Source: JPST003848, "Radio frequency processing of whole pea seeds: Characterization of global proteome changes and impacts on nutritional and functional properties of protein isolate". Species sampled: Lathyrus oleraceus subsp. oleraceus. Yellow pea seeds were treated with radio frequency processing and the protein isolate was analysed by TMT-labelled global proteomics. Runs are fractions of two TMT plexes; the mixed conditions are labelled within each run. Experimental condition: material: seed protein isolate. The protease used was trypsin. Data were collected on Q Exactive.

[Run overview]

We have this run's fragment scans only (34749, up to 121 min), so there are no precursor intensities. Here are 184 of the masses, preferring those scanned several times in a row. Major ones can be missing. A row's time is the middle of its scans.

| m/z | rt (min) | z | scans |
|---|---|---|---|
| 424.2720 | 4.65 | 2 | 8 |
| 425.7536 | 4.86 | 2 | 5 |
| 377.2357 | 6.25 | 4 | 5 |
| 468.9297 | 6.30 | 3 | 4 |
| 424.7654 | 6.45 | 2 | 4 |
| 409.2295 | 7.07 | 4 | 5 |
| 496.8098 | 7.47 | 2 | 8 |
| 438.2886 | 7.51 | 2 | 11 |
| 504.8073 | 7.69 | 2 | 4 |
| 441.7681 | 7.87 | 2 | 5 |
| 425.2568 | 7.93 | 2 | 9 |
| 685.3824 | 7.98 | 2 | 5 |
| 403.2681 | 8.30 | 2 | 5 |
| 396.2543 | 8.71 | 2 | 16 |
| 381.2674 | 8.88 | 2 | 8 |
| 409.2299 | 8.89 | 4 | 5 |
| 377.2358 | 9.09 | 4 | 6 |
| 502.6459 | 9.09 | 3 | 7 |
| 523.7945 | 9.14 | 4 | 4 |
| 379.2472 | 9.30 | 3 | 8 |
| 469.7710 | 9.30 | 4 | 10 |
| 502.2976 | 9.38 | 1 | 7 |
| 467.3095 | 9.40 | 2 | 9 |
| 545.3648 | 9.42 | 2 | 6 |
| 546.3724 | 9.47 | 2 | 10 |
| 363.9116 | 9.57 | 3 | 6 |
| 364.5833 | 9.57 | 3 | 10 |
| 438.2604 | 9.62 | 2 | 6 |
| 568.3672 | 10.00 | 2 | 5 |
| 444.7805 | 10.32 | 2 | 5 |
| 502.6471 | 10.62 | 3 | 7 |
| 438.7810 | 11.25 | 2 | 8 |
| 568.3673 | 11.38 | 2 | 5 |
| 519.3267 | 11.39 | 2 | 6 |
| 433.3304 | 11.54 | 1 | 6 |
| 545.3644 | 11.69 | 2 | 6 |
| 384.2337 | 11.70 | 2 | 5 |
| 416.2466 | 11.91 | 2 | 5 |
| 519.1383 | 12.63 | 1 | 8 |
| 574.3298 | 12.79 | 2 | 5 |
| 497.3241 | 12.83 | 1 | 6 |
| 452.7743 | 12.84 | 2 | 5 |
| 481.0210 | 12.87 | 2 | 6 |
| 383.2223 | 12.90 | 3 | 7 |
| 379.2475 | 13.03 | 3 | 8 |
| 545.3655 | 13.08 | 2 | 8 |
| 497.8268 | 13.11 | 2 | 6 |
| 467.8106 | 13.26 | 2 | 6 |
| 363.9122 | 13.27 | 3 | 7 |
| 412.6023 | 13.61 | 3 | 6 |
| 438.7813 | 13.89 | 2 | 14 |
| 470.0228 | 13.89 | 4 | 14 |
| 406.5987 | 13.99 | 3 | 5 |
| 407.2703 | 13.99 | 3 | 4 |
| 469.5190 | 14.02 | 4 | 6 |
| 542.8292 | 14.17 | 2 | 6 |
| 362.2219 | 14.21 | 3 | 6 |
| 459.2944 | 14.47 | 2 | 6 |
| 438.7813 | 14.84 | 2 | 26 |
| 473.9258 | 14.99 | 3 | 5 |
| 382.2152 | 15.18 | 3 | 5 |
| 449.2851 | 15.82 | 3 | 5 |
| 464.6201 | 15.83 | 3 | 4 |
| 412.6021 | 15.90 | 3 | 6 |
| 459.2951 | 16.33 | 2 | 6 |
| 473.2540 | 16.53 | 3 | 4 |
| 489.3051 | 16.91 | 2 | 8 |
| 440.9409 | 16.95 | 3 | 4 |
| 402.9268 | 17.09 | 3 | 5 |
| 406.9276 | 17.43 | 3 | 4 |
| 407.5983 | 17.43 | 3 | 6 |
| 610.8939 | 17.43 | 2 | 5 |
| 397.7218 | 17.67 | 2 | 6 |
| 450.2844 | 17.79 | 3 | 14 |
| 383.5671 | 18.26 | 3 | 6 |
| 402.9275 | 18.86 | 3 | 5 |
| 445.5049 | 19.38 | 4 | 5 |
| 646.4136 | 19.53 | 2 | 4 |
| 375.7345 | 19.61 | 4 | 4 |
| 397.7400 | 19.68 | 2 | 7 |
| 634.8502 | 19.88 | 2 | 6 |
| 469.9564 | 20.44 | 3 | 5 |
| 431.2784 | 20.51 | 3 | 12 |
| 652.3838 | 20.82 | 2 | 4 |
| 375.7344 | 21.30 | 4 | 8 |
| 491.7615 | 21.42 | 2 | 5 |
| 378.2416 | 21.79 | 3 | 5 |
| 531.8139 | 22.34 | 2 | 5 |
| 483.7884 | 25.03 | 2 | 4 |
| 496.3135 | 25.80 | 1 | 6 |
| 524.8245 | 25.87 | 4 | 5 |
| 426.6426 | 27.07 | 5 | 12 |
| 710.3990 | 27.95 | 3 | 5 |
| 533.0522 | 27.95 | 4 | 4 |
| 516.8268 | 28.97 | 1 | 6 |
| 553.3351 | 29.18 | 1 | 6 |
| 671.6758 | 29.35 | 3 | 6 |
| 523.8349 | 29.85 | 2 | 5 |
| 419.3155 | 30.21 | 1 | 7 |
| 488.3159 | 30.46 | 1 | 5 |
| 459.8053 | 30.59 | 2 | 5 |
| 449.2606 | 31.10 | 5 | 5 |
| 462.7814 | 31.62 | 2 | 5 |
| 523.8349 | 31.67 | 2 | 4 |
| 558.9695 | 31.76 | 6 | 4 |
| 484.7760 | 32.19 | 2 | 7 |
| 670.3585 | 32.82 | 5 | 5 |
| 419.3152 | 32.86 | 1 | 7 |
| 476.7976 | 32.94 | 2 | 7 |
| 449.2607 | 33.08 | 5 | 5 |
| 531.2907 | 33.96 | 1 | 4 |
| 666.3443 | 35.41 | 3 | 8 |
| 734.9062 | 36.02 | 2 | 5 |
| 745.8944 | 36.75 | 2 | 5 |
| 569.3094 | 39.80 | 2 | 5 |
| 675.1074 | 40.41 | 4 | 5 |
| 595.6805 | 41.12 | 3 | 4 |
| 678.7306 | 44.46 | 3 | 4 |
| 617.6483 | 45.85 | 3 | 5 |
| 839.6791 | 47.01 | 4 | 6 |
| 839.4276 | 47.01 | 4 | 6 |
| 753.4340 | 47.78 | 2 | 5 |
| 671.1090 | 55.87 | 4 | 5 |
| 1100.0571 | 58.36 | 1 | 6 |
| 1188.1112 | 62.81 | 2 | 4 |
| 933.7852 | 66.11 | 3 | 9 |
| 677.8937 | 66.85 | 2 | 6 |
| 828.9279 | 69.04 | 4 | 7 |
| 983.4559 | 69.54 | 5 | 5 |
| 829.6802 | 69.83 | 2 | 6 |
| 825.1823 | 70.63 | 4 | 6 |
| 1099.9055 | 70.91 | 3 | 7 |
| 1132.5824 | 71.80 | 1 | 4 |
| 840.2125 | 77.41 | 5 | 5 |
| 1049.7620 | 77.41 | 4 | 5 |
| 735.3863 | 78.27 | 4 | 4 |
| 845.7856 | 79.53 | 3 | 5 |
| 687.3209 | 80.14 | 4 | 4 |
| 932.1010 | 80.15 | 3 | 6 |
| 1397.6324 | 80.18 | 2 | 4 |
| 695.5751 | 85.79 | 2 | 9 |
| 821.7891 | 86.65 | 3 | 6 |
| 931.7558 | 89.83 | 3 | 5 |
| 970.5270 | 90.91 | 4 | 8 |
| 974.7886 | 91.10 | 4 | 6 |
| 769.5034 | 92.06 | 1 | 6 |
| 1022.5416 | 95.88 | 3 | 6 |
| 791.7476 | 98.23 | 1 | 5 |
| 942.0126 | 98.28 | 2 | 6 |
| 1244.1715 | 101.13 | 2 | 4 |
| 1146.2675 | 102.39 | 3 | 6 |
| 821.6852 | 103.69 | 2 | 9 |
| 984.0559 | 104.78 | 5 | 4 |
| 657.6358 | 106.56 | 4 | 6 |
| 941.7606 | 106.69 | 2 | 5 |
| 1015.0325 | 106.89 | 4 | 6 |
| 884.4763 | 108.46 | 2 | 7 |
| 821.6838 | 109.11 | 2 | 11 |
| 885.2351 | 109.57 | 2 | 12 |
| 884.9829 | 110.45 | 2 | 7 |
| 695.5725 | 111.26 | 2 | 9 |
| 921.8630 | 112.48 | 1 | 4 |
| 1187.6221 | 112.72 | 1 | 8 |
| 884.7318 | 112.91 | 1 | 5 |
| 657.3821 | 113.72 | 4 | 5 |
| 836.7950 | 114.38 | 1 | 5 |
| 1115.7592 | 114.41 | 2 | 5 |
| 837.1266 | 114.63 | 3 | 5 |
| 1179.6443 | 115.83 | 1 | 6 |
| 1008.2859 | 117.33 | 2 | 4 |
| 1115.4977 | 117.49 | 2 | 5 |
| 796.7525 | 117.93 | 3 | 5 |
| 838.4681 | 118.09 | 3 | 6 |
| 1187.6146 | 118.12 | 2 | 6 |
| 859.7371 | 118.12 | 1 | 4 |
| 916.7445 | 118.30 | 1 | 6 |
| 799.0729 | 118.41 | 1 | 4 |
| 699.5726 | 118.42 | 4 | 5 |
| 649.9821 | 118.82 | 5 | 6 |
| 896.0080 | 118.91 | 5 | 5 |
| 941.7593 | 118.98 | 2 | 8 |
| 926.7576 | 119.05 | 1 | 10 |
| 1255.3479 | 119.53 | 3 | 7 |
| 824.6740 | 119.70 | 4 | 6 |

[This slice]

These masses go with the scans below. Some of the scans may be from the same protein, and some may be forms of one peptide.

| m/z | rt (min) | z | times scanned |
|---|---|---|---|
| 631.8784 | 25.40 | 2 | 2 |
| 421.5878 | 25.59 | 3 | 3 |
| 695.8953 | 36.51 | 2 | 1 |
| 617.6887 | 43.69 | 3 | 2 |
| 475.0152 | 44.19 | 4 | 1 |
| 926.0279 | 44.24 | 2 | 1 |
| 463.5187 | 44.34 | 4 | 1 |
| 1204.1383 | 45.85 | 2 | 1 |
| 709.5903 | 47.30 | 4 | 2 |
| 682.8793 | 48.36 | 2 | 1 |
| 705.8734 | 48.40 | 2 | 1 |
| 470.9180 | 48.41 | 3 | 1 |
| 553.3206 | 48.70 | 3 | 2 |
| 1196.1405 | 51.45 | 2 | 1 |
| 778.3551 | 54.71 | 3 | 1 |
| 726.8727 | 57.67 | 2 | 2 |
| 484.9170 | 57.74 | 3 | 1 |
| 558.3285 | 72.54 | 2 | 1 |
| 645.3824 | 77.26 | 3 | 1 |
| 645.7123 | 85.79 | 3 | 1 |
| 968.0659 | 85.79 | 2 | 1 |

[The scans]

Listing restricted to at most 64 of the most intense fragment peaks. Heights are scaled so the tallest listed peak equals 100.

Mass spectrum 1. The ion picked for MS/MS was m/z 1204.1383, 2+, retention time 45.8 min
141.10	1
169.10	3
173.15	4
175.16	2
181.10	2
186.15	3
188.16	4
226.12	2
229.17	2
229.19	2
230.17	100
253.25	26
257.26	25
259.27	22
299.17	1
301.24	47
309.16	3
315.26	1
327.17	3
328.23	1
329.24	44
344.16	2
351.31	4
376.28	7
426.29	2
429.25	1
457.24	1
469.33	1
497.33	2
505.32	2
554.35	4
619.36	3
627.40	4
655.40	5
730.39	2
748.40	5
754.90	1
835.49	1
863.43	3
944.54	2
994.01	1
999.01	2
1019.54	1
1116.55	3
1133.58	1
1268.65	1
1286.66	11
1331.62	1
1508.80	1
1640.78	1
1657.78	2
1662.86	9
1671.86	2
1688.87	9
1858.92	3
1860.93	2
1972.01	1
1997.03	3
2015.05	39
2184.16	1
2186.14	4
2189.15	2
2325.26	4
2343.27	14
Peak identities:
- y1, 376.28
- y2, 505.32
- y3, 619.36
- y4, 748.40
- y5, 863.43
- y6, 1019.54
- y7, 1133.58
- y10, 1508.80
- y10(2+), 754.90
- b1, 329.24
- b2, 426.29
- b3, 497.33
- b4, 554.35
- b5, 655.40
- y4-H2O, 730.39
- y7-NH3, 1116.55
- y12-CH4SO, 1688.87
- y16-CH4SO, 2015.05
- b7-CH4SO, 835.49
- a1, 301.24
- a3, 469.33
- a5, 627.40
- internal PAG, 226.12
- internal PAGT, 327.17
- cleaved tag, 230.17
Peptide: (+229.16)-VPAGTPM(+15.99)YLVNRDENEK(+229.16) - confident

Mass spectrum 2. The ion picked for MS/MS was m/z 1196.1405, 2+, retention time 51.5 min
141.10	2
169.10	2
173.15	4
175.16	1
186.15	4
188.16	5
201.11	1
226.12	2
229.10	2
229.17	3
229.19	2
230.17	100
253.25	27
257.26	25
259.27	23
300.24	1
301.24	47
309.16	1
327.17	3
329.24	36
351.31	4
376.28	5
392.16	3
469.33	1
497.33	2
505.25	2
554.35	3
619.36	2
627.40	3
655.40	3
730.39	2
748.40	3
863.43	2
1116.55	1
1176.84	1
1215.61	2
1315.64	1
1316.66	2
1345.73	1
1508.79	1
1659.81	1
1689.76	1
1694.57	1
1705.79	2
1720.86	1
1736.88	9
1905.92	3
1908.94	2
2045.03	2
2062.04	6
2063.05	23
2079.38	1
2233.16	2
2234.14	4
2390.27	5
Compared with scan 1, the neutral mass is about 16.00 Da lighter. Recurring here: that scan's b3, b4, b5, y1, y3, y4, y5 and y10.
Peak identities:
- y1, 376.28
- y3, 619.36
- y4, 748.40
- y5, 863.43
- y9, 1345.73
- y10, 1508.79
- y12, 1736.88
- y16, 2063.05
- b1, 329.24
- b3, 497.33
- b4, 554.35
- b5, 655.40
- y4-H2O, 730.39
- y7-NH3, 1116.55
- y8-NH3, 1215.61
- y16-H2O, 2045.03
- a1, 301.24
- a3, 469.33
- a5, 627.40
- internal PAG, 226.12
- internal PAGT, 327.17
- internal PMY, 392.16
- internal PMYL, 505.25
- cleaved tag, 230.17
Peptide: (+229.16)-VPAGTPMYLVNRDENEK(+229.16) - confident

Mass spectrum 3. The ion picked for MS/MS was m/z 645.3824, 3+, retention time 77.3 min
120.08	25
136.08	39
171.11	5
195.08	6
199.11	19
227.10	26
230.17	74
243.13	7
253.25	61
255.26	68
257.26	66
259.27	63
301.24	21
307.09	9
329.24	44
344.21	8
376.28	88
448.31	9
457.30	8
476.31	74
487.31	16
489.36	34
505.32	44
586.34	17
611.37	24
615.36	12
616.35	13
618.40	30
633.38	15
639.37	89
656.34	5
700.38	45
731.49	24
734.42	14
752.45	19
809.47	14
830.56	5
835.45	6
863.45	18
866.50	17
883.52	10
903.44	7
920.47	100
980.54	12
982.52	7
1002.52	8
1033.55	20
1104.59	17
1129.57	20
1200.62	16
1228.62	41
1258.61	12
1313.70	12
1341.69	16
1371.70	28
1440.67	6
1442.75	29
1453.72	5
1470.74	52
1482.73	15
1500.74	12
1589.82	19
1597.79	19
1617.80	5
Peak identities:
- y1, 376.28
- y2, 489.36
- y3, 618.40
- y4, 731.49
- y5, 830.56
- b1, 344.21
- b2, 457.30
- b3, 586.34
- b4, 700.38
- b5, 863.45
- b6, 920.47
- b7, 1033.55
- b8, 1104.59
- b6-NH3, 903.44
- a5, 835.45
- Imm-Y, 136.08
- cleaved tag, 230.17
Peptide: (+229.16)-NIENYGLAVLEIK(+229.16) - confident

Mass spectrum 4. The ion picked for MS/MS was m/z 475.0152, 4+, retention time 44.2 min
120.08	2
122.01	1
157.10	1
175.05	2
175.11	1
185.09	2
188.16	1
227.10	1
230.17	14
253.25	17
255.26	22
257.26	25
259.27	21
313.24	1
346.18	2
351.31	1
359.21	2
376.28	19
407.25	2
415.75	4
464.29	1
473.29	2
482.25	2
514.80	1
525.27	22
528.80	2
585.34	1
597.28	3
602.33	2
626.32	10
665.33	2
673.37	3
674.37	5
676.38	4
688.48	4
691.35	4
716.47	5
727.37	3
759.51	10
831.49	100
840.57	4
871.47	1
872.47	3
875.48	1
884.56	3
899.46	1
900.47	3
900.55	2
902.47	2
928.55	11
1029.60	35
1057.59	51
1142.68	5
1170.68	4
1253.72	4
Peak identities:
- y1, 376.28
- y2, 525.27
- y3, 626.32
- y4, 727.37
- b1, 359.21
- b2, 716.47
- b3, 831.49
- b4, 928.55
- b5, 1057.59
- b6, 1170.68
- b3-H2O(2+), 407.25
- b7-H2O, 1253.72
- a2, 688.48
- a4, 900.55
- a5, 1029.60
- a6, 1142.68
- internal PE, 227.10
- internal K[+229.1629]D, 473.29
- cleaved tag, 230.17
Peptide: [+229.1629]-EK[+229.1629]DPELTTC[+45.9877]K[+229.1629] - fairly confident

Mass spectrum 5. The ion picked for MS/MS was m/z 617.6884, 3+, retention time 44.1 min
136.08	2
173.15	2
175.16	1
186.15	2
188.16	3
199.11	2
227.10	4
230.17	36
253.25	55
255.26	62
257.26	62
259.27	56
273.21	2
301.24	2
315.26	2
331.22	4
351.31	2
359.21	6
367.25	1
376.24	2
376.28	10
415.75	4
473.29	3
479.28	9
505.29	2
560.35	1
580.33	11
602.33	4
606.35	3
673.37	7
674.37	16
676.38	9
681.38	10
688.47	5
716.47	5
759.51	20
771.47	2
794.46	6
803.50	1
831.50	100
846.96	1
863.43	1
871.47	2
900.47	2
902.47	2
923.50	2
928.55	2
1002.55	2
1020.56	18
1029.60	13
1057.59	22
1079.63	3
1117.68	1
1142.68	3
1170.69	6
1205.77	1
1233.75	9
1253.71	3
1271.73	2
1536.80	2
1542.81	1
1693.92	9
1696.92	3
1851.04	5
Relative to scan 4, this peptide measures about 45.99 Da lighter. Shared peaks include scan 4's b1, b2, b3, b4, b5 and y1. Shifted by that mass: scan 4's y2 to 479.28, y3 to 580.33, y4 to 681.38.
Peak identities:
- y1, 376.28
- y2, 479.28
- y3, 580.33
- y4, 681.38
- y5, 794.46
- y6, 923.50
- y7, 1020.56
- b1, 359.21
- b2, 716.47
- b3, 831.50
- b4, 928.55
- b5, 1057.59
- b7, 1271.73
- y7-H2O, 1002.55
- b7-H2O, 1253.71
- a1, 331.22
- a2, 688.47
- a3, 803.50
- a5, 1029.60
- prec, 1851.04
- cleaved tag, 230.17
Peptide: [+229.1629]-EK[+229.1629]DPELTTCK[+229.1629] - fairly confident

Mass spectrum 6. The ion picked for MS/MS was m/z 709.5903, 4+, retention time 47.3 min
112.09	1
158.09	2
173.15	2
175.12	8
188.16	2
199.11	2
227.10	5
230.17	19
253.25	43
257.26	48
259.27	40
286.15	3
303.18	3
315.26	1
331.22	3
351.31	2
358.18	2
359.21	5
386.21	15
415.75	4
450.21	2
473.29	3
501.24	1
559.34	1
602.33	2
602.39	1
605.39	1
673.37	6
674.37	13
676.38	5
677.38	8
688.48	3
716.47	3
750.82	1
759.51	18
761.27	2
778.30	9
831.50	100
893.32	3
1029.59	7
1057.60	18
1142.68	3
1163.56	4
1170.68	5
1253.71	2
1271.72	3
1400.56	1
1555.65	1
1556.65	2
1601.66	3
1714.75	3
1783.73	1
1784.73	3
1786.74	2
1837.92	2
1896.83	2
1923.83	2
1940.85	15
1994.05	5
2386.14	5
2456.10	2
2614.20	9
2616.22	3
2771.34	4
Against scan 4, this peptide measures about 938.30 Da heavier. Recurring here: that scan's b1, b2, b3, b5 and b6.
Peak identities:
- y1, 175.12
- y2, 303.18
- y3, 450.21
- b1, 359.21
- b2, 716.47
- b3, 831.50
- b5, 1057.60
- b6, 1170.68
- b7, 1271.72
- b11, 1994.05
- b14, 2386.14
- y1-NH3, 158.09
- y2-NH3, 286.15
- y3-CH4SO, 386.21
- y4-CH4SO, 501.24
- y6-CH4SO, 778.30
- y7-CH4SO, 893.32
- y11-CH4SO, 1601.66
- y12-CH4SO, 1714.75
- y14-CH4SO, 1940.85
- b7-H2O, 1253.71
- a1, 331.22
- a2, 688.48
- a5, 1029.59
- a6, 1142.68
- Imm-R-NH3, 112.09
- cleaved tag, 230.17
Peptide: [+229.1629]-EK[+229.1629]DPELTTC[+45.9877]K[+229.1629]DQC[+45.9877]DM[+15.9949]QR - fairly confident

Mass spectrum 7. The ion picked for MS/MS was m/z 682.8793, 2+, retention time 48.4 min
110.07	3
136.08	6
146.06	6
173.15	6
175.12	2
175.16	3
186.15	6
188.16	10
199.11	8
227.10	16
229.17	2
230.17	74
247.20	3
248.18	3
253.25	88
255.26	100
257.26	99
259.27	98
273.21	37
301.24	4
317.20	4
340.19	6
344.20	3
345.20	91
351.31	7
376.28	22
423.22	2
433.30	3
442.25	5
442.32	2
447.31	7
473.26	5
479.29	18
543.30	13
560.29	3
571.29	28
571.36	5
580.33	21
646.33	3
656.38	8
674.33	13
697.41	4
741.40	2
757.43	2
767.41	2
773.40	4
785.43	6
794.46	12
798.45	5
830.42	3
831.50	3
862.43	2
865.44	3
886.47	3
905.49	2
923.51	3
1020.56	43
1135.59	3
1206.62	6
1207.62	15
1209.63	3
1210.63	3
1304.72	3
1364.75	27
Relative to scan 5, this peptide measures about 486.30 Da lighter. Shared peaks include scan 5's y1, y2, y3, y5, y6 and y7. Moved by the same mass: scan 5's b3 to 345.20 (b1 here), b4 to 442.25 (b2 here), b5 to 571.29 (b3 here), b7 to 785.43 (b5 here).
Peak identities:
- y1, 376.28
- y2, 479.29
- y3, 580.33
- y5, 794.46
- y6, 923.51
- y7, 1020.56
- b1, 345.20
- b2, 442.25
- b3, 571.29
- b5, 785.43
- b6, 886.47
- y6-H2O, 905.49
- b5-H2O, 767.41
- a1, 317.20
- a3, 543.30
- a5, 757.43
- prec, 1364.75
- internal PEL, 340.19
- cleaved tag, 230.17
Peptide: [+229.1629]-DPELTTCK[+229.1629] - leaning

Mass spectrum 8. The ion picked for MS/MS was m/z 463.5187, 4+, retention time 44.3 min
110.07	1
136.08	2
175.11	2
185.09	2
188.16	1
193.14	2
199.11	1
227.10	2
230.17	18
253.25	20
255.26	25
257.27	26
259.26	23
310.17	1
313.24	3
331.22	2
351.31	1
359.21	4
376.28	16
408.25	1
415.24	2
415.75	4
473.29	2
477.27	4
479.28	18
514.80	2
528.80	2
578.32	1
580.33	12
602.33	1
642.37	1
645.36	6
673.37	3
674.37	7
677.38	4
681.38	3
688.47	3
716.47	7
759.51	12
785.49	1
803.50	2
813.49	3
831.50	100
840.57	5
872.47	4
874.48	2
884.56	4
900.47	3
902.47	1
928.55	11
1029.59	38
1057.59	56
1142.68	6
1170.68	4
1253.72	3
Same neutral mass as scan 5, at another charge and at about the same time. Recurring here: scan 5's b2, b3, b4, b5, y1, y2, y3 and y4.
Peak identities:
- y1, 376.28
- y2, 479.28
- y3, 580.33
- y4, 681.38
- b1, 359.21
- b2, 716.47
- b3, 831.50
- b4, 928.55
- b5, 1057.59
- b6, 1170.68
- b3-H2O, 813.49
- b7-H2O, 1253.72
- a1, 331.22
- a2, 688.47
- a3, 803.50
- a6, 1142.68
- internal PE-CO, 199.11
- internal PE, 227.10
- internal K[+229.1629]D, 473.29
- cleaved tag, 230.17
Peptide: [+229.1629]-EK[+229.1629]DPELTTCK[+229.1629] - fairly confident

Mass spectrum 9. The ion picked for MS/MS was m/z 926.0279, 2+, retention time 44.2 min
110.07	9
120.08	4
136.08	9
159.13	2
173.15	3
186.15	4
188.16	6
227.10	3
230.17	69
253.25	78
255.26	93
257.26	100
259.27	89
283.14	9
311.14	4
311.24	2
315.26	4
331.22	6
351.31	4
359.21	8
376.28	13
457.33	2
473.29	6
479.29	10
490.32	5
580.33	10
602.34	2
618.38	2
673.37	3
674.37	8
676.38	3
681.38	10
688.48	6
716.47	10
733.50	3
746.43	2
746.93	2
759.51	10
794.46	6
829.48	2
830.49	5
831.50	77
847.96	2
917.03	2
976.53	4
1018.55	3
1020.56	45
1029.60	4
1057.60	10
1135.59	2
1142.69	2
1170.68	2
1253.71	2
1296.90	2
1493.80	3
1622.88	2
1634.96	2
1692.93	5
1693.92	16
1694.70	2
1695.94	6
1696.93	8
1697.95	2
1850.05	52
The same neutral mass as scan 5, at another charge and at about the same time. Shared peaks include that scan's b3, b5, y1, y2, y3, y4, y5 and y7.
Peak identities:
- y1, 376.28
- y2, 479.29
- y3, 580.33
- y4, 681.38
- y5, 794.46
- y7, 1020.56
- y8, 1135.59
- y9(2+), 746.93
- b1, 359.21
- b2, 716.47
- b3, 831.50
- b5, 1057.60
- b6, 1170.68
- b7-H2O, 1253.71
- a1, 331.22
- a2, 688.48
- a5, 1029.60
- a6, 1142.69
- prec-H2O(2+), 917.03
- cleaved tag, 230.17
Peptide: [+229.1629]-EK[+229.1629]DPELTTCK[+229.1629] - fairly confident

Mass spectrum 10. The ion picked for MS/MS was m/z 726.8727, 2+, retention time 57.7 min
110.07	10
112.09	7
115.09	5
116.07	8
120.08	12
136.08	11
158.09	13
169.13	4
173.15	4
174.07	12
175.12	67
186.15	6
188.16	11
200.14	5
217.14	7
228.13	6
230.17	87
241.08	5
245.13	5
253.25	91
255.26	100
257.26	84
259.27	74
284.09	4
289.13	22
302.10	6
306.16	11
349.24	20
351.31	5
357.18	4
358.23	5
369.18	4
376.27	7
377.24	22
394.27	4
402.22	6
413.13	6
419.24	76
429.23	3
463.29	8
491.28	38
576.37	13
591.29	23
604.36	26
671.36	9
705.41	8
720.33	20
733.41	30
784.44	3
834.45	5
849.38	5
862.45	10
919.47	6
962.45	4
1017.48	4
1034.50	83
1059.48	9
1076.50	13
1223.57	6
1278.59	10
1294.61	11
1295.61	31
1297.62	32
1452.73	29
Peak identities:
- y1, 175.12
- y2, 306.16
- y3, 419.24
- y5, 591.29
- y6, 720.33
- y7, 849.38
- y8, 962.45
- y9, 1076.50
- b1, 377.24
- b2, 491.28
- b3, 604.36
- b4, 733.41
- b5, 862.45
- b6, 919.47
- b7, 1034.50
- y1-NH3, 158.09
- y2-NH3, 289.13
- y3-NH3, 402.22
- y9-NH3, 1059.48
- b7-NH3, 1017.48
- a1, 349.24
- a2, 463.29
- a3, 576.37
- a4, 705.41
- a5, 834.45
- prec, 1452.73
- internal NL-CO, 200.14
- internal IM-CO, 217.14
- internal NL, 228.13
- internal IM, 245.13
- internal EGD-H2O, 284.09
- internal EGD, 302.10
- internal NLE, 357.18
- Imm-R-NH3, 112.09
- Imm-F, 120.08
- cleaved tag, 230.17
Peptide: (+229.16)-FNLEEGDIMR - confident

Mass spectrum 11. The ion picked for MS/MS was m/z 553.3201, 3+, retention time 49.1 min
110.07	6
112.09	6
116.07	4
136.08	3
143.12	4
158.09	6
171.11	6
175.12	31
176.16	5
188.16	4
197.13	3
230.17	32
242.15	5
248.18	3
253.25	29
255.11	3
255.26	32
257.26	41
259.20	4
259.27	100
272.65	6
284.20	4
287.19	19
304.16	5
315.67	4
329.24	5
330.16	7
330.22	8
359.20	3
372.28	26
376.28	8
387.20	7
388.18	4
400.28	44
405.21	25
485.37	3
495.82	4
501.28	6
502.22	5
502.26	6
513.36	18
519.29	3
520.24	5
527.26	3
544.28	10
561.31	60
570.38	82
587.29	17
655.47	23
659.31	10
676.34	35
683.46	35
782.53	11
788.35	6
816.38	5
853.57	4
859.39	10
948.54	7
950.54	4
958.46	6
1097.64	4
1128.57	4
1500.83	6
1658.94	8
Peak identities:
- y1, 175.12
- y2, 304.16
- y3, 405.21
- y4, 561.31
- y5, 676.34
- b1, 287.19
- b2, 400.28
- b3, 513.36
- b4, 570.38
- b5, 683.46
- b6, 782.53
- b7, 853.57
- b9, 1097.64
- y1-NH3, 158.09
- y3-H2O, 387.20
- y3-NH3, 388.18
- y4-NH3, 544.28
- y4-NH3(2+), 272.65
- y5-NH3, 659.31
- y5-NH3(2+), 330.16
- y6-NH3, 788.35
- y7-NH3, 859.39
- y8-NH3, 958.46
- y10-NH3, 1128.57
- a1, 259.20
- a2, 372.28
- a3, 485.37
- a5, 655.47
- internal IG-CO, 143.12
- internal IG, 171.11
- internal IIG, 284.20
- internal EDRT, 502.22
- Imm-R-NH3, 112.09
- cleaved tag, 230.17
Peptide: (+229.16)-GIIGLVAEDRTER - confident

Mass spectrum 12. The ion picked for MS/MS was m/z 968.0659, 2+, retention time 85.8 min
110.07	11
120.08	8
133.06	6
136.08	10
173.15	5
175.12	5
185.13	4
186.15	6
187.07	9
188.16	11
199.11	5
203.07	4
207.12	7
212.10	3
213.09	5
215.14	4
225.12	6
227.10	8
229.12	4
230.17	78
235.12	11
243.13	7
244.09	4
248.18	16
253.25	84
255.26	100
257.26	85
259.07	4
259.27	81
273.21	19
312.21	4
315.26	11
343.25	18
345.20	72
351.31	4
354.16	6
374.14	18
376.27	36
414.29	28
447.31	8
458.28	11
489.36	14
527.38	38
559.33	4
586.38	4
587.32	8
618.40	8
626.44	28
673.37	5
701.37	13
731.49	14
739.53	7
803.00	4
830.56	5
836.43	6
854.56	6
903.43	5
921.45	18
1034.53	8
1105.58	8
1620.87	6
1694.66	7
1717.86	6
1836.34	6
Relative to scan 3, the neutral mass is about 0.99 Da heavier. The peaks in common include that scan's y1, y2, y3, y4 and y5. Moved by the same mass: scan 3's b1 to 345.20, b2 to 458.28, b3 to 587.32, b4 to 701.37, b6 to 921.45.
Peak identities:
- y1, 376.27
- y2, 489.36
- y3, 618.40
- y4, 731.49
- y5, 830.56
- b1, 345.20
- b2, 458.28
- b3, 587.32
- b4, 701.37
- b6, 921.45
- b7, 1034.53
- b8, 1105.58
- b6-H2O, 903.43
- a3, 559.33
- a4, 673.37
- Imm-Y, 136.08
- cleaved tag, 230.17
Peptide: (+229.16)-N(+0.98)IENYGLAVLEIK(+229.16) - confident

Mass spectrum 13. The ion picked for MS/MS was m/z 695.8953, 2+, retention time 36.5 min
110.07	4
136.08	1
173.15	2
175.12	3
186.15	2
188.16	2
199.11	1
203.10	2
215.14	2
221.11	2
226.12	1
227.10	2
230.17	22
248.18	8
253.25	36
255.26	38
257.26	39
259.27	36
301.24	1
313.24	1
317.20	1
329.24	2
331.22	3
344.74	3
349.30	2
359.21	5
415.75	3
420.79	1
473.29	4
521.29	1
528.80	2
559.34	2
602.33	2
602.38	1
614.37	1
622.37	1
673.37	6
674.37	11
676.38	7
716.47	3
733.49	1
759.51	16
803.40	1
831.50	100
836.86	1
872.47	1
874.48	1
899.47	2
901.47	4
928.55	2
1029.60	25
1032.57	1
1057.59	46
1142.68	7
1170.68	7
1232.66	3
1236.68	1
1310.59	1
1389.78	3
Compared with scan 9, the neutral mass is about 460.27 Da lighter. Recurring here: scan 9's b1, b2, b3, b5 and b6. Moved by the same mass: that scan's y4 to 221.11 (y2 here).
Peak identities:
- y2, 221.11
- y7, 1032.57
- b1, 359.21
- b2, 716.47
- b3, 831.50
- b4, 928.55
- b5, 1057.59
- b6, 1170.68
- y2-H2O, 203.10
- a1, 331.22
- a5, 1029.60
- a6, 1142.68
- cleaved tag, 230.17
Peptide: (+229.16)-EK(+229.16)DPELTT - fairly confident

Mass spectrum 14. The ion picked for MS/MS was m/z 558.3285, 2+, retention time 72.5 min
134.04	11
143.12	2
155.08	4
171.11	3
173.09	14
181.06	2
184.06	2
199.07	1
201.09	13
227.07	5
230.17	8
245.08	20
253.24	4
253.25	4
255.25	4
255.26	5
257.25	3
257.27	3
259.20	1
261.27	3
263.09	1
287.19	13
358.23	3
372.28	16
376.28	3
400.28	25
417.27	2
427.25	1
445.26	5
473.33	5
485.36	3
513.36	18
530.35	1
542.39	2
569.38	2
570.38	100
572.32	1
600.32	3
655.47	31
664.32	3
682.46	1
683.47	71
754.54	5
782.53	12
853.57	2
Compared with scan 11, this peptide measures about 542.30 Da lighter. Recurring here: that scan's b1, b2, b3, b4, b5, b6 and b7. Moved by the same mass: scan 11's y5 to 134.04 (y1 here).
Peak identities:
- y1, 134.04
- y2, 263.09
- b1, 287.19
- b2, 400.28
- b3, 513.36
- b4, 570.38
- b5, 683.47
- b6, 782.53
- b7, 853.57
- y2-H2O, 245.08
- a1, 259.20
- a2, 372.28
- a3, 485.36
- a4, 542.39
- a5, 655.47
- a6, 754.54
- internal IG-CO, 143.12
- internal IG, 171.11
- internal AE-CO, 173.09
- internal AE, 201.09
- cleaved tag, 230.17
Peptide: (+229.16)-GIIGLVAED - confident

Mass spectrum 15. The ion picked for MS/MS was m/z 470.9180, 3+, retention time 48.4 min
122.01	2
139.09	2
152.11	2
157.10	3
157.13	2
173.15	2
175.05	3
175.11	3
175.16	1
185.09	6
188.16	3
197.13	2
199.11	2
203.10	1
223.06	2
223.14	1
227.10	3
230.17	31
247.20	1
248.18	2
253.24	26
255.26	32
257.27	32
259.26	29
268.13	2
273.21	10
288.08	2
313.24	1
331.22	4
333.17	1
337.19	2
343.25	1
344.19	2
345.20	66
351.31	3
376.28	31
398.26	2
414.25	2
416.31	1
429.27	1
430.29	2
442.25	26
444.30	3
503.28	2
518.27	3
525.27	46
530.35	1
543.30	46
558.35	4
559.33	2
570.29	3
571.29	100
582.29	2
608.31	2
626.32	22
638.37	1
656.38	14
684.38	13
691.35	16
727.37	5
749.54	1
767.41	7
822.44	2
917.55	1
Relative to scan 4, the neutral mass is about 486.30 Da lighter. The peaks in common include that scan's y1, y2, y3 and y4. Moved by the same mass: that scan's b3 to 345.20 (b1 here), b4 to 442.25 (b2 here), b5 to 571.29 (b3 here), b6 to 684.38 (b4 here).
Peak identities:
- y1, 376.28
- y2, 525.27
- y3, 626.32
- y4, 727.37
- b1, 345.20
- b2, 442.25
- b3, 571.29
- b4, 684.38
- y3-H2O, 608.31
- y5-H2O, 822.44
- b5-H2O, 767.41
- a2, 414.25
- a3, 543.30
- a4, 656.38
- internal TT-CO, 175.11
- internal TT-H2O, 185.09
- internal PE-CO, 199.11
- internal TT, 203.10
- internal PE, 227.10
- cleaved tag, 230.17
Peptide: [+229.1629]-DPELTTC[+45.9877]K[+229.1629] - fairly confident

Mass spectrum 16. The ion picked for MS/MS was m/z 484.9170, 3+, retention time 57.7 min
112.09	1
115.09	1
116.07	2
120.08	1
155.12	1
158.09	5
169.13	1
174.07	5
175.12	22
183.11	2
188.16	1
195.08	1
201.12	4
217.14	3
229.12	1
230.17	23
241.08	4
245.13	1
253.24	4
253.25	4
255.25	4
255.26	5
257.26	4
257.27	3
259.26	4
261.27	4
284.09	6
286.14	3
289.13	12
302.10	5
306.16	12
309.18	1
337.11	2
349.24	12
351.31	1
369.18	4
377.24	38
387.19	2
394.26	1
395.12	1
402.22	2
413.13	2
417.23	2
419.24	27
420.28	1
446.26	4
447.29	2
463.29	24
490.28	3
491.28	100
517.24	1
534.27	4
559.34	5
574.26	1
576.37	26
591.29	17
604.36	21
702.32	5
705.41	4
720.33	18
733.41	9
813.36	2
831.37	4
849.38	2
The same neutral mass as scan 10, at another charge and at about the same time. The peaks in common include scan 10's b3, b4, y1, y2, y3, y5, y6 and y7.
Peak identities:
- y1, 175.12
- y2, 306.16
- y3, 419.24
- y4, 534.27
- y5, 591.29
- y6, 720.33
- y7, 849.38
- b1, 377.24
- b2, 491.28
- b3, 604.36
- b4, 733.41
- y1-NH3, 158.09
- y2-NH3, 289.13
- y3-NH3, 402.22
- y4-NH3, 517.24
- y5-NH3, 574.26
- y6-H2O, 702.32
- y7-H2O, 831.37
- a1, 349.24
- a2, 463.29
- a3, 576.37
- a4, 705.41
- internal DI-CO, 201.12
- internal IM-CO, 217.14
- internal DI, 229.12
- internal IM, 245.13
- internal EGD-H2O, 284.09
- internal GDI, 286.14
- internal EGD, 302.10
- Imm-R-NH3, 112.09
- Imm-F, 120.08
- cleaved tag, 230.17
Peptide: (+229.16)-FNLEEGDIMR - confident

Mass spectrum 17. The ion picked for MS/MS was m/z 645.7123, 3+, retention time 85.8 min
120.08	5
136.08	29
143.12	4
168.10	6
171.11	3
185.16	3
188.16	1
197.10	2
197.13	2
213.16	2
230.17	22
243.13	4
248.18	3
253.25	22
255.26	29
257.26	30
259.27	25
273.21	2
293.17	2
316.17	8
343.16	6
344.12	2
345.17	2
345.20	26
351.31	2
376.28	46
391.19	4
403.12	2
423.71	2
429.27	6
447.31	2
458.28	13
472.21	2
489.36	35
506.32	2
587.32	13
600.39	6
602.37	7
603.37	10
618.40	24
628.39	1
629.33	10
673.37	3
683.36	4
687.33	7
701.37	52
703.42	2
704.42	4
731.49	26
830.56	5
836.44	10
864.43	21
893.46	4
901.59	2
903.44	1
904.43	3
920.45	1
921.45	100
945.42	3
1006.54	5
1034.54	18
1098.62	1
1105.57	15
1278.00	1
Same neutral mass as scan 12, at another charge and at about the same time. The peaks in common include scan 12's b6, b7, b8, y1, y2, y3, y4 and y5.
Peak identities:
- y1, 376.28
- y2, 489.36
- y3, 618.40
- y4, 731.49
- y5, 830.56
- y6, 901.59
- b1, 345.20
- b2, 458.28
- b3, 587.32
- b4, 701.37
- b5, 864.43
- b6, 921.45
- b7, 1034.54
- b8, 1105.57
- y3-H2O, 600.39
- b4-H2O, 683.36
- b6-H2O, 903.44
- b6-NH3, 904.43
- a4, 673.37
- a5, 836.44
- a6, 893.46
- a7, 1006.54
- internal GL-CO, 143.12
- internal GL, 171.11
- internal VL-CO, 185.16
- internal VL, 213.16
- internal IE, 243.13
- Imm-Y, 136.08
- cleaved tag, 230.17
Peptide: (+229.16)-N(+0.98)IENYGLAVLEIK(+229.16) - confident

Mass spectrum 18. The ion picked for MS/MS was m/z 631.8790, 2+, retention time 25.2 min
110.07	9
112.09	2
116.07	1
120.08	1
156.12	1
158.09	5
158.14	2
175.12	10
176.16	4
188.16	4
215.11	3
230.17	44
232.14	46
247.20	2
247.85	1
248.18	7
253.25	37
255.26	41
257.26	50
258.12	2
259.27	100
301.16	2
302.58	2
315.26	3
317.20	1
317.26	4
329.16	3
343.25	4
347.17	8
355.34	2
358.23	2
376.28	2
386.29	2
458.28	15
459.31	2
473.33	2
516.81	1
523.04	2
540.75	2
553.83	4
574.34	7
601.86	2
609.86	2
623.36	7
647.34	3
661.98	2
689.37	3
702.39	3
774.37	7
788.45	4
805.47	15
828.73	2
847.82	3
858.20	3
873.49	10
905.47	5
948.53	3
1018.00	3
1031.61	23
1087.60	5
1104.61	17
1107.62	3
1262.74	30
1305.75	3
Peak identities:
- y1, 175.12
- y2, 232.14
- y3, 347.17
- y5, 805.47
- b1, 343.25
- b2, 458.28
- b5, 1031.61
- y1-NH3, 158.09
- y2-NH3, 215.11
- y3-H2O, 329.16
- y5-NH3, 788.45
- a1, 315.26
- prec-NH3(2+), 623.36
- internal DTK(+229.16), 574.34
- internal DTK(+229.16)D, 689.37
- Imm-R-NH3, 112.09
- cleaved tag, 230.17
Peptide: (+229.16)-IDTK(+229.16)DGR - fairly confident

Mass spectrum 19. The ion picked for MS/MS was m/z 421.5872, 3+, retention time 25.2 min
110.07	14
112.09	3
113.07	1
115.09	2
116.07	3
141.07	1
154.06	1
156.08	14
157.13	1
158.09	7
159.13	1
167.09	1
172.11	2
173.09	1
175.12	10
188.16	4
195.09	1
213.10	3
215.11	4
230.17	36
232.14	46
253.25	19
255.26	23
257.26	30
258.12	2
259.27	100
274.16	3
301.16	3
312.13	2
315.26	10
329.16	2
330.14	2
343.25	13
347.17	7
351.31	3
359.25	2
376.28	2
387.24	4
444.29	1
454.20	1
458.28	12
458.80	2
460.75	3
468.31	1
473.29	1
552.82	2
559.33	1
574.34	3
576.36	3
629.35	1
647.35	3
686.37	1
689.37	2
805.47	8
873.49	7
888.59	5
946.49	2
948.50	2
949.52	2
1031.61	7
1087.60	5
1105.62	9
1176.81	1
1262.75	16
The same neutral mass as scan 18, at another charge and at about the same time. The peaks in common include that scan's b1, b2, b5, y1, y2, y3 and y5.
Peak identities:
- y1, 175.12
- y2, 232.14
- y3, 347.17
- y5, 805.47
- y6(2+), 460.75
- b1, 343.25
- b2, 458.28
- b3, 559.33
- b4(2+), 458.80
- b5, 1031.61
- y1-NH3, 158.09
- y2-NH3, 215.11
- y3-H2O, 329.16
- y3-NH3, 330.14
- a1, 315.26
- prec, 1262.75
- internal DTK(+229.16), 574.34
- internal DTK(+229.16)D, 689.37
- Imm-R-NH3, 112.09
- cleaved tag, 230.17
Peptide: (+229.16)-IDTK(+229.16)DGR - confident

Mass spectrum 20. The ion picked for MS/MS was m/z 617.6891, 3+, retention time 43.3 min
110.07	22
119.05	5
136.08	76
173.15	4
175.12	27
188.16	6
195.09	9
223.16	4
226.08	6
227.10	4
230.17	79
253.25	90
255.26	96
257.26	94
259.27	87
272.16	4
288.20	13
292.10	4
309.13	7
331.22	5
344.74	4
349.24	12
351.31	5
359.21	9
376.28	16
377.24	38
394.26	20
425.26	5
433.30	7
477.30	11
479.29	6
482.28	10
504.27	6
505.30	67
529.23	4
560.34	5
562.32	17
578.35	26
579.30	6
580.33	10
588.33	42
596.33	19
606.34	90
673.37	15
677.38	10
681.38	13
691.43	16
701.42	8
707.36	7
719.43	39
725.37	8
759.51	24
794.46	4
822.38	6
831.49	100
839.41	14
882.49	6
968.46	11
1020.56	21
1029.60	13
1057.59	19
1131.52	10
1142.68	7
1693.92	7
Same neutral mass as scan 8, at another charge. Recurring here: that scan's b1, b3, b5, y1, y2, y3 and y4.
Peak identities:
- y1, 376.28
- y2, 479.29
- y3, 580.33
- y4, 681.38
- y5, 794.46
- y7, 1020.56
- b1, 359.21
- b3, 831.49
- b5, 1057.59
- y3-H2O, 562.32
- a1, 331.22
- a5, 1029.60
- cleaved tag, 230.17
Peptide: [+229.1629]-EK[+229.1629]DPELTTCK[+229.1629] - fairly confident

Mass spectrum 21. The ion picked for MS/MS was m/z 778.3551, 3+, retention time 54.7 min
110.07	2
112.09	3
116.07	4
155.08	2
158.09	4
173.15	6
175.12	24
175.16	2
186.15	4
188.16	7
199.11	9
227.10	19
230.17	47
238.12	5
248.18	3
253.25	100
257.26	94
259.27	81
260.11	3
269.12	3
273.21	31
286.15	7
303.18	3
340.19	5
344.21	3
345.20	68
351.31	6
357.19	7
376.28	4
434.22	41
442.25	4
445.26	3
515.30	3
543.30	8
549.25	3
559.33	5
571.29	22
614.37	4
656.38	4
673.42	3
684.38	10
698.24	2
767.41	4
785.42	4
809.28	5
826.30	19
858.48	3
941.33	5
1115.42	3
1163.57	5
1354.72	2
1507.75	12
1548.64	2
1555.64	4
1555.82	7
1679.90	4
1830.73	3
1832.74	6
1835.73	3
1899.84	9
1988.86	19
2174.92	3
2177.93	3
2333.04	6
Compared with scan 15, this peptide measures about 922.31 Da heavier. Recurring here: scan 15's b1, b2, b3 and b4. Shifted by that mass: that scan's y3 to 1548.64 (y10 here).
Peak identities:
- y1, 175.12
- y2, 303.18
- y3, 434.22
- y4, 549.25
- y5, 698.24
- y6, 826.30
- y7, 941.33
- y10, 1548.64
- y14, 1988.86
- b1, 345.20
- b2, 442.25
- b3, 571.29
- b4, 684.38
- b5, 785.42
- b9, 1507.75
- b12, 1899.84
- y1-NH3, 158.09
- y2-NH3, 286.15
- y6-NH3, 809.28
- b5-H2O, 767.41
- a3, 543.30
- a4, 656.38
- prec, 2333.04
- internal PEL, 340.19
- Imm-R-NH3, 112.09
- cleaved tag, 230.17
Peptide: [+229.1629]-DPELTTC[+45.9877]K[+229.1629]DQC[+45.9877]DMQR - fairly confident

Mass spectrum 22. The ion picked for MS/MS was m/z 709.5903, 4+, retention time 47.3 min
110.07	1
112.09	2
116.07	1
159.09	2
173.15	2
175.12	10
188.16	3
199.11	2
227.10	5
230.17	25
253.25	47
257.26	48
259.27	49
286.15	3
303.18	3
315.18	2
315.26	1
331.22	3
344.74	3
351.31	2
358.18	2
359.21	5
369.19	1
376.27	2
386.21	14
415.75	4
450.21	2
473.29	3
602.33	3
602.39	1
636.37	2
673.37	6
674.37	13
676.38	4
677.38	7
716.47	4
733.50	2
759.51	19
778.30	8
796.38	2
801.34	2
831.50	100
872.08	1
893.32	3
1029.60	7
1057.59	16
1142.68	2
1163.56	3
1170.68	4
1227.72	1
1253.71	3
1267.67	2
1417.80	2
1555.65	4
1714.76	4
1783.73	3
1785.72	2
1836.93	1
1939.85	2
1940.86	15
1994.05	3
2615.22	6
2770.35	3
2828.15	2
The same precursor as scan 6 and at about the same time. Recurring here: that scan's b2, b3, b5, b6, b11, y1, y2 and y3.
Peak identities:
- y1, 175.12
- y2, 303.18
- y3, 450.21
- b1, 359.21
- b2, 716.47
- b3, 831.50
- b5, 1057.59
- b6, 1170.68
- b7(2+), 636.37
- b11, 1994.05
- y2-NH3, 286.15
- y3-CH4SO, 386.21
- y6-CH4SO, 778.30
- y7-CH4SO, 893.32
- y12-CH4SO, 1714.76
- y14-CH4SO, 1940.86
- b7-H2O, 1253.71
- a1, 331.22
- a5, 1029.60
- a6, 1142.68
- Imm-R-NH3, 112.09
- cleaved tag, 230.17
Peptide: [+229.1629]-EK[+229.1629]DPELTTC[+45.9877]K[+229.1629]DQC[+45.9877]DM[+15.9949]QR - fairly confident

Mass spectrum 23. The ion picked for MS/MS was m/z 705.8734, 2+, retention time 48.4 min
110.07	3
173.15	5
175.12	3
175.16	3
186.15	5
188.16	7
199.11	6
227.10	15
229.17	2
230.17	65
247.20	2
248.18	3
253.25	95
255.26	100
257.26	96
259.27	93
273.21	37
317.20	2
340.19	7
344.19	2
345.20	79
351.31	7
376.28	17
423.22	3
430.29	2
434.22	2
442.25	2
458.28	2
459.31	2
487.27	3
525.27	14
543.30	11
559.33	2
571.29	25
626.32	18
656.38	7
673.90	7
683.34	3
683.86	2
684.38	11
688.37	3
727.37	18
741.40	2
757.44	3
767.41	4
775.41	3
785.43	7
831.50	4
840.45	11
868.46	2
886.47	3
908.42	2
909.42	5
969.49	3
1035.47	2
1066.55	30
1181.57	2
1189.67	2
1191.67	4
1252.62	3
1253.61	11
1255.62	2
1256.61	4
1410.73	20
The same neutral mass as scan 15, in a different charge state and at about the same time. Recurring here: that scan's b1, b2, b3, b4, y1, y2, y3 and y4.
Peak identities:
- y1, 376.28
- y2, 525.27
- y3, 626.32
- y4, 727.37
- y5, 840.45
- y6, 969.49
- y7, 1066.55
- b1, 345.20
- b2, 442.25
- b3, 571.29
- b4, 684.38
- b5, 785.43
- b6, 886.47
- b7, 1035.47
- b5-H2O, 767.41
- b6-H2O, 868.46
- a1, 317.20
- a3, 543.30
- a4, 656.38
- prec, 1410.73
- internal PEL, 340.19
- cleaved tag, 230.17
Peptide: [+229.1629]-DPELTTC[+45.9877]K[+229.1629] - fairly confident

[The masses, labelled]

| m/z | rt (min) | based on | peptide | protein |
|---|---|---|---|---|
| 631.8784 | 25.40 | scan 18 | (+229.16)-IDTK(+229.16)DGR | p54 |
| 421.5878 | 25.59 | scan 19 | (+229.16)-IDTK(+229.16)DGR | p54 |
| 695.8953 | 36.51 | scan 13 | (+229.16)-EK(+229.16)DPELTT | p54 |
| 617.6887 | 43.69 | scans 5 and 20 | [+229.1629]-EK[+229.1629]DPELTTCK[+229.1629] | p54 |
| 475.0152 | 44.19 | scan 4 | [+229.1629]-EK[+229.1629]DPELTTC[+45.9877]K[+229.1629] | p54 |
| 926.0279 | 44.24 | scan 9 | [+229.1629]-EK[+229.1629]DPELTTCK[+229.1629] | p54 |
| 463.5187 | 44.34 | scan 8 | [+229.1629]-EK[+229.1629]DPELTTCK[+229.1629] | p54 |
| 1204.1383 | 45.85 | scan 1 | (+229.16)-VPAGTPM(+15.99)YLVNRDENEK(+229.16) | p54 |
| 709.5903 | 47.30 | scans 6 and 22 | [+229.1629]-EK[+229.1629]DPELTTC[+45.9877]K[+229.1629]DQC[+45.9877]DM[+15.9949]QR | p54 |
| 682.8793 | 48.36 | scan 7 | [+229.1629]-DPELTTCK[+229.1629] (uncertain) | p54, if the peptide is right |
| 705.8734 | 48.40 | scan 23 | [+229.1629]-DPELTTC[+45.9877]K[+229.1629] | p54 |
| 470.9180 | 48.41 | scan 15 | [+229.1629]-DPELTTC[+45.9877]K[+229.1629] | p54 |
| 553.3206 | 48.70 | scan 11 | (+229.16)-GIIGLVAEDRTER | p54 |
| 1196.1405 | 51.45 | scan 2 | (+229.16)-VPAGTPMYLVNRDENEK(+229.16) | p54 |
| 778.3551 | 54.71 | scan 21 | [+229.1629]-DPELTTC[+45.9877]K[+229.1629]DQC[+45.9877]DMQR | p54 |
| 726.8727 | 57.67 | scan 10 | (+229.16)-FNLEEGDIMR | p54 |
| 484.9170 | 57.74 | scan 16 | (+229.16)-FNLEEGDIMR | p54 |
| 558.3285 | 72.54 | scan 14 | (+229.16)-GIIGLVAED | p54 |
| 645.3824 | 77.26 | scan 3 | (+229.16)-NIENYGLAVLEIK(+229.16) | p54 |
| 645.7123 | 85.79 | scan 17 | (+229.16)-N(+0.98)IENYGLAVLEIK(+229.16) | p54 |
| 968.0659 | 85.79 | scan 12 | (+229.16)-N(+0.98)IENYGLAVLEIK(+229.16) | p54 |

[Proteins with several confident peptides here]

- Scans 1, 2, 3, 4, 5, 6, 8, 9, 10, 11, 12, 13, 14, 15, 16, 17, 18, 19, 20, 21, 22 and 23: 11 peptides of p54 protein (p54, O49927). These scans cover residues 30-46, 102-108, 124-136 and 159-198 of its 483 residues. Scan 7 may belong here too.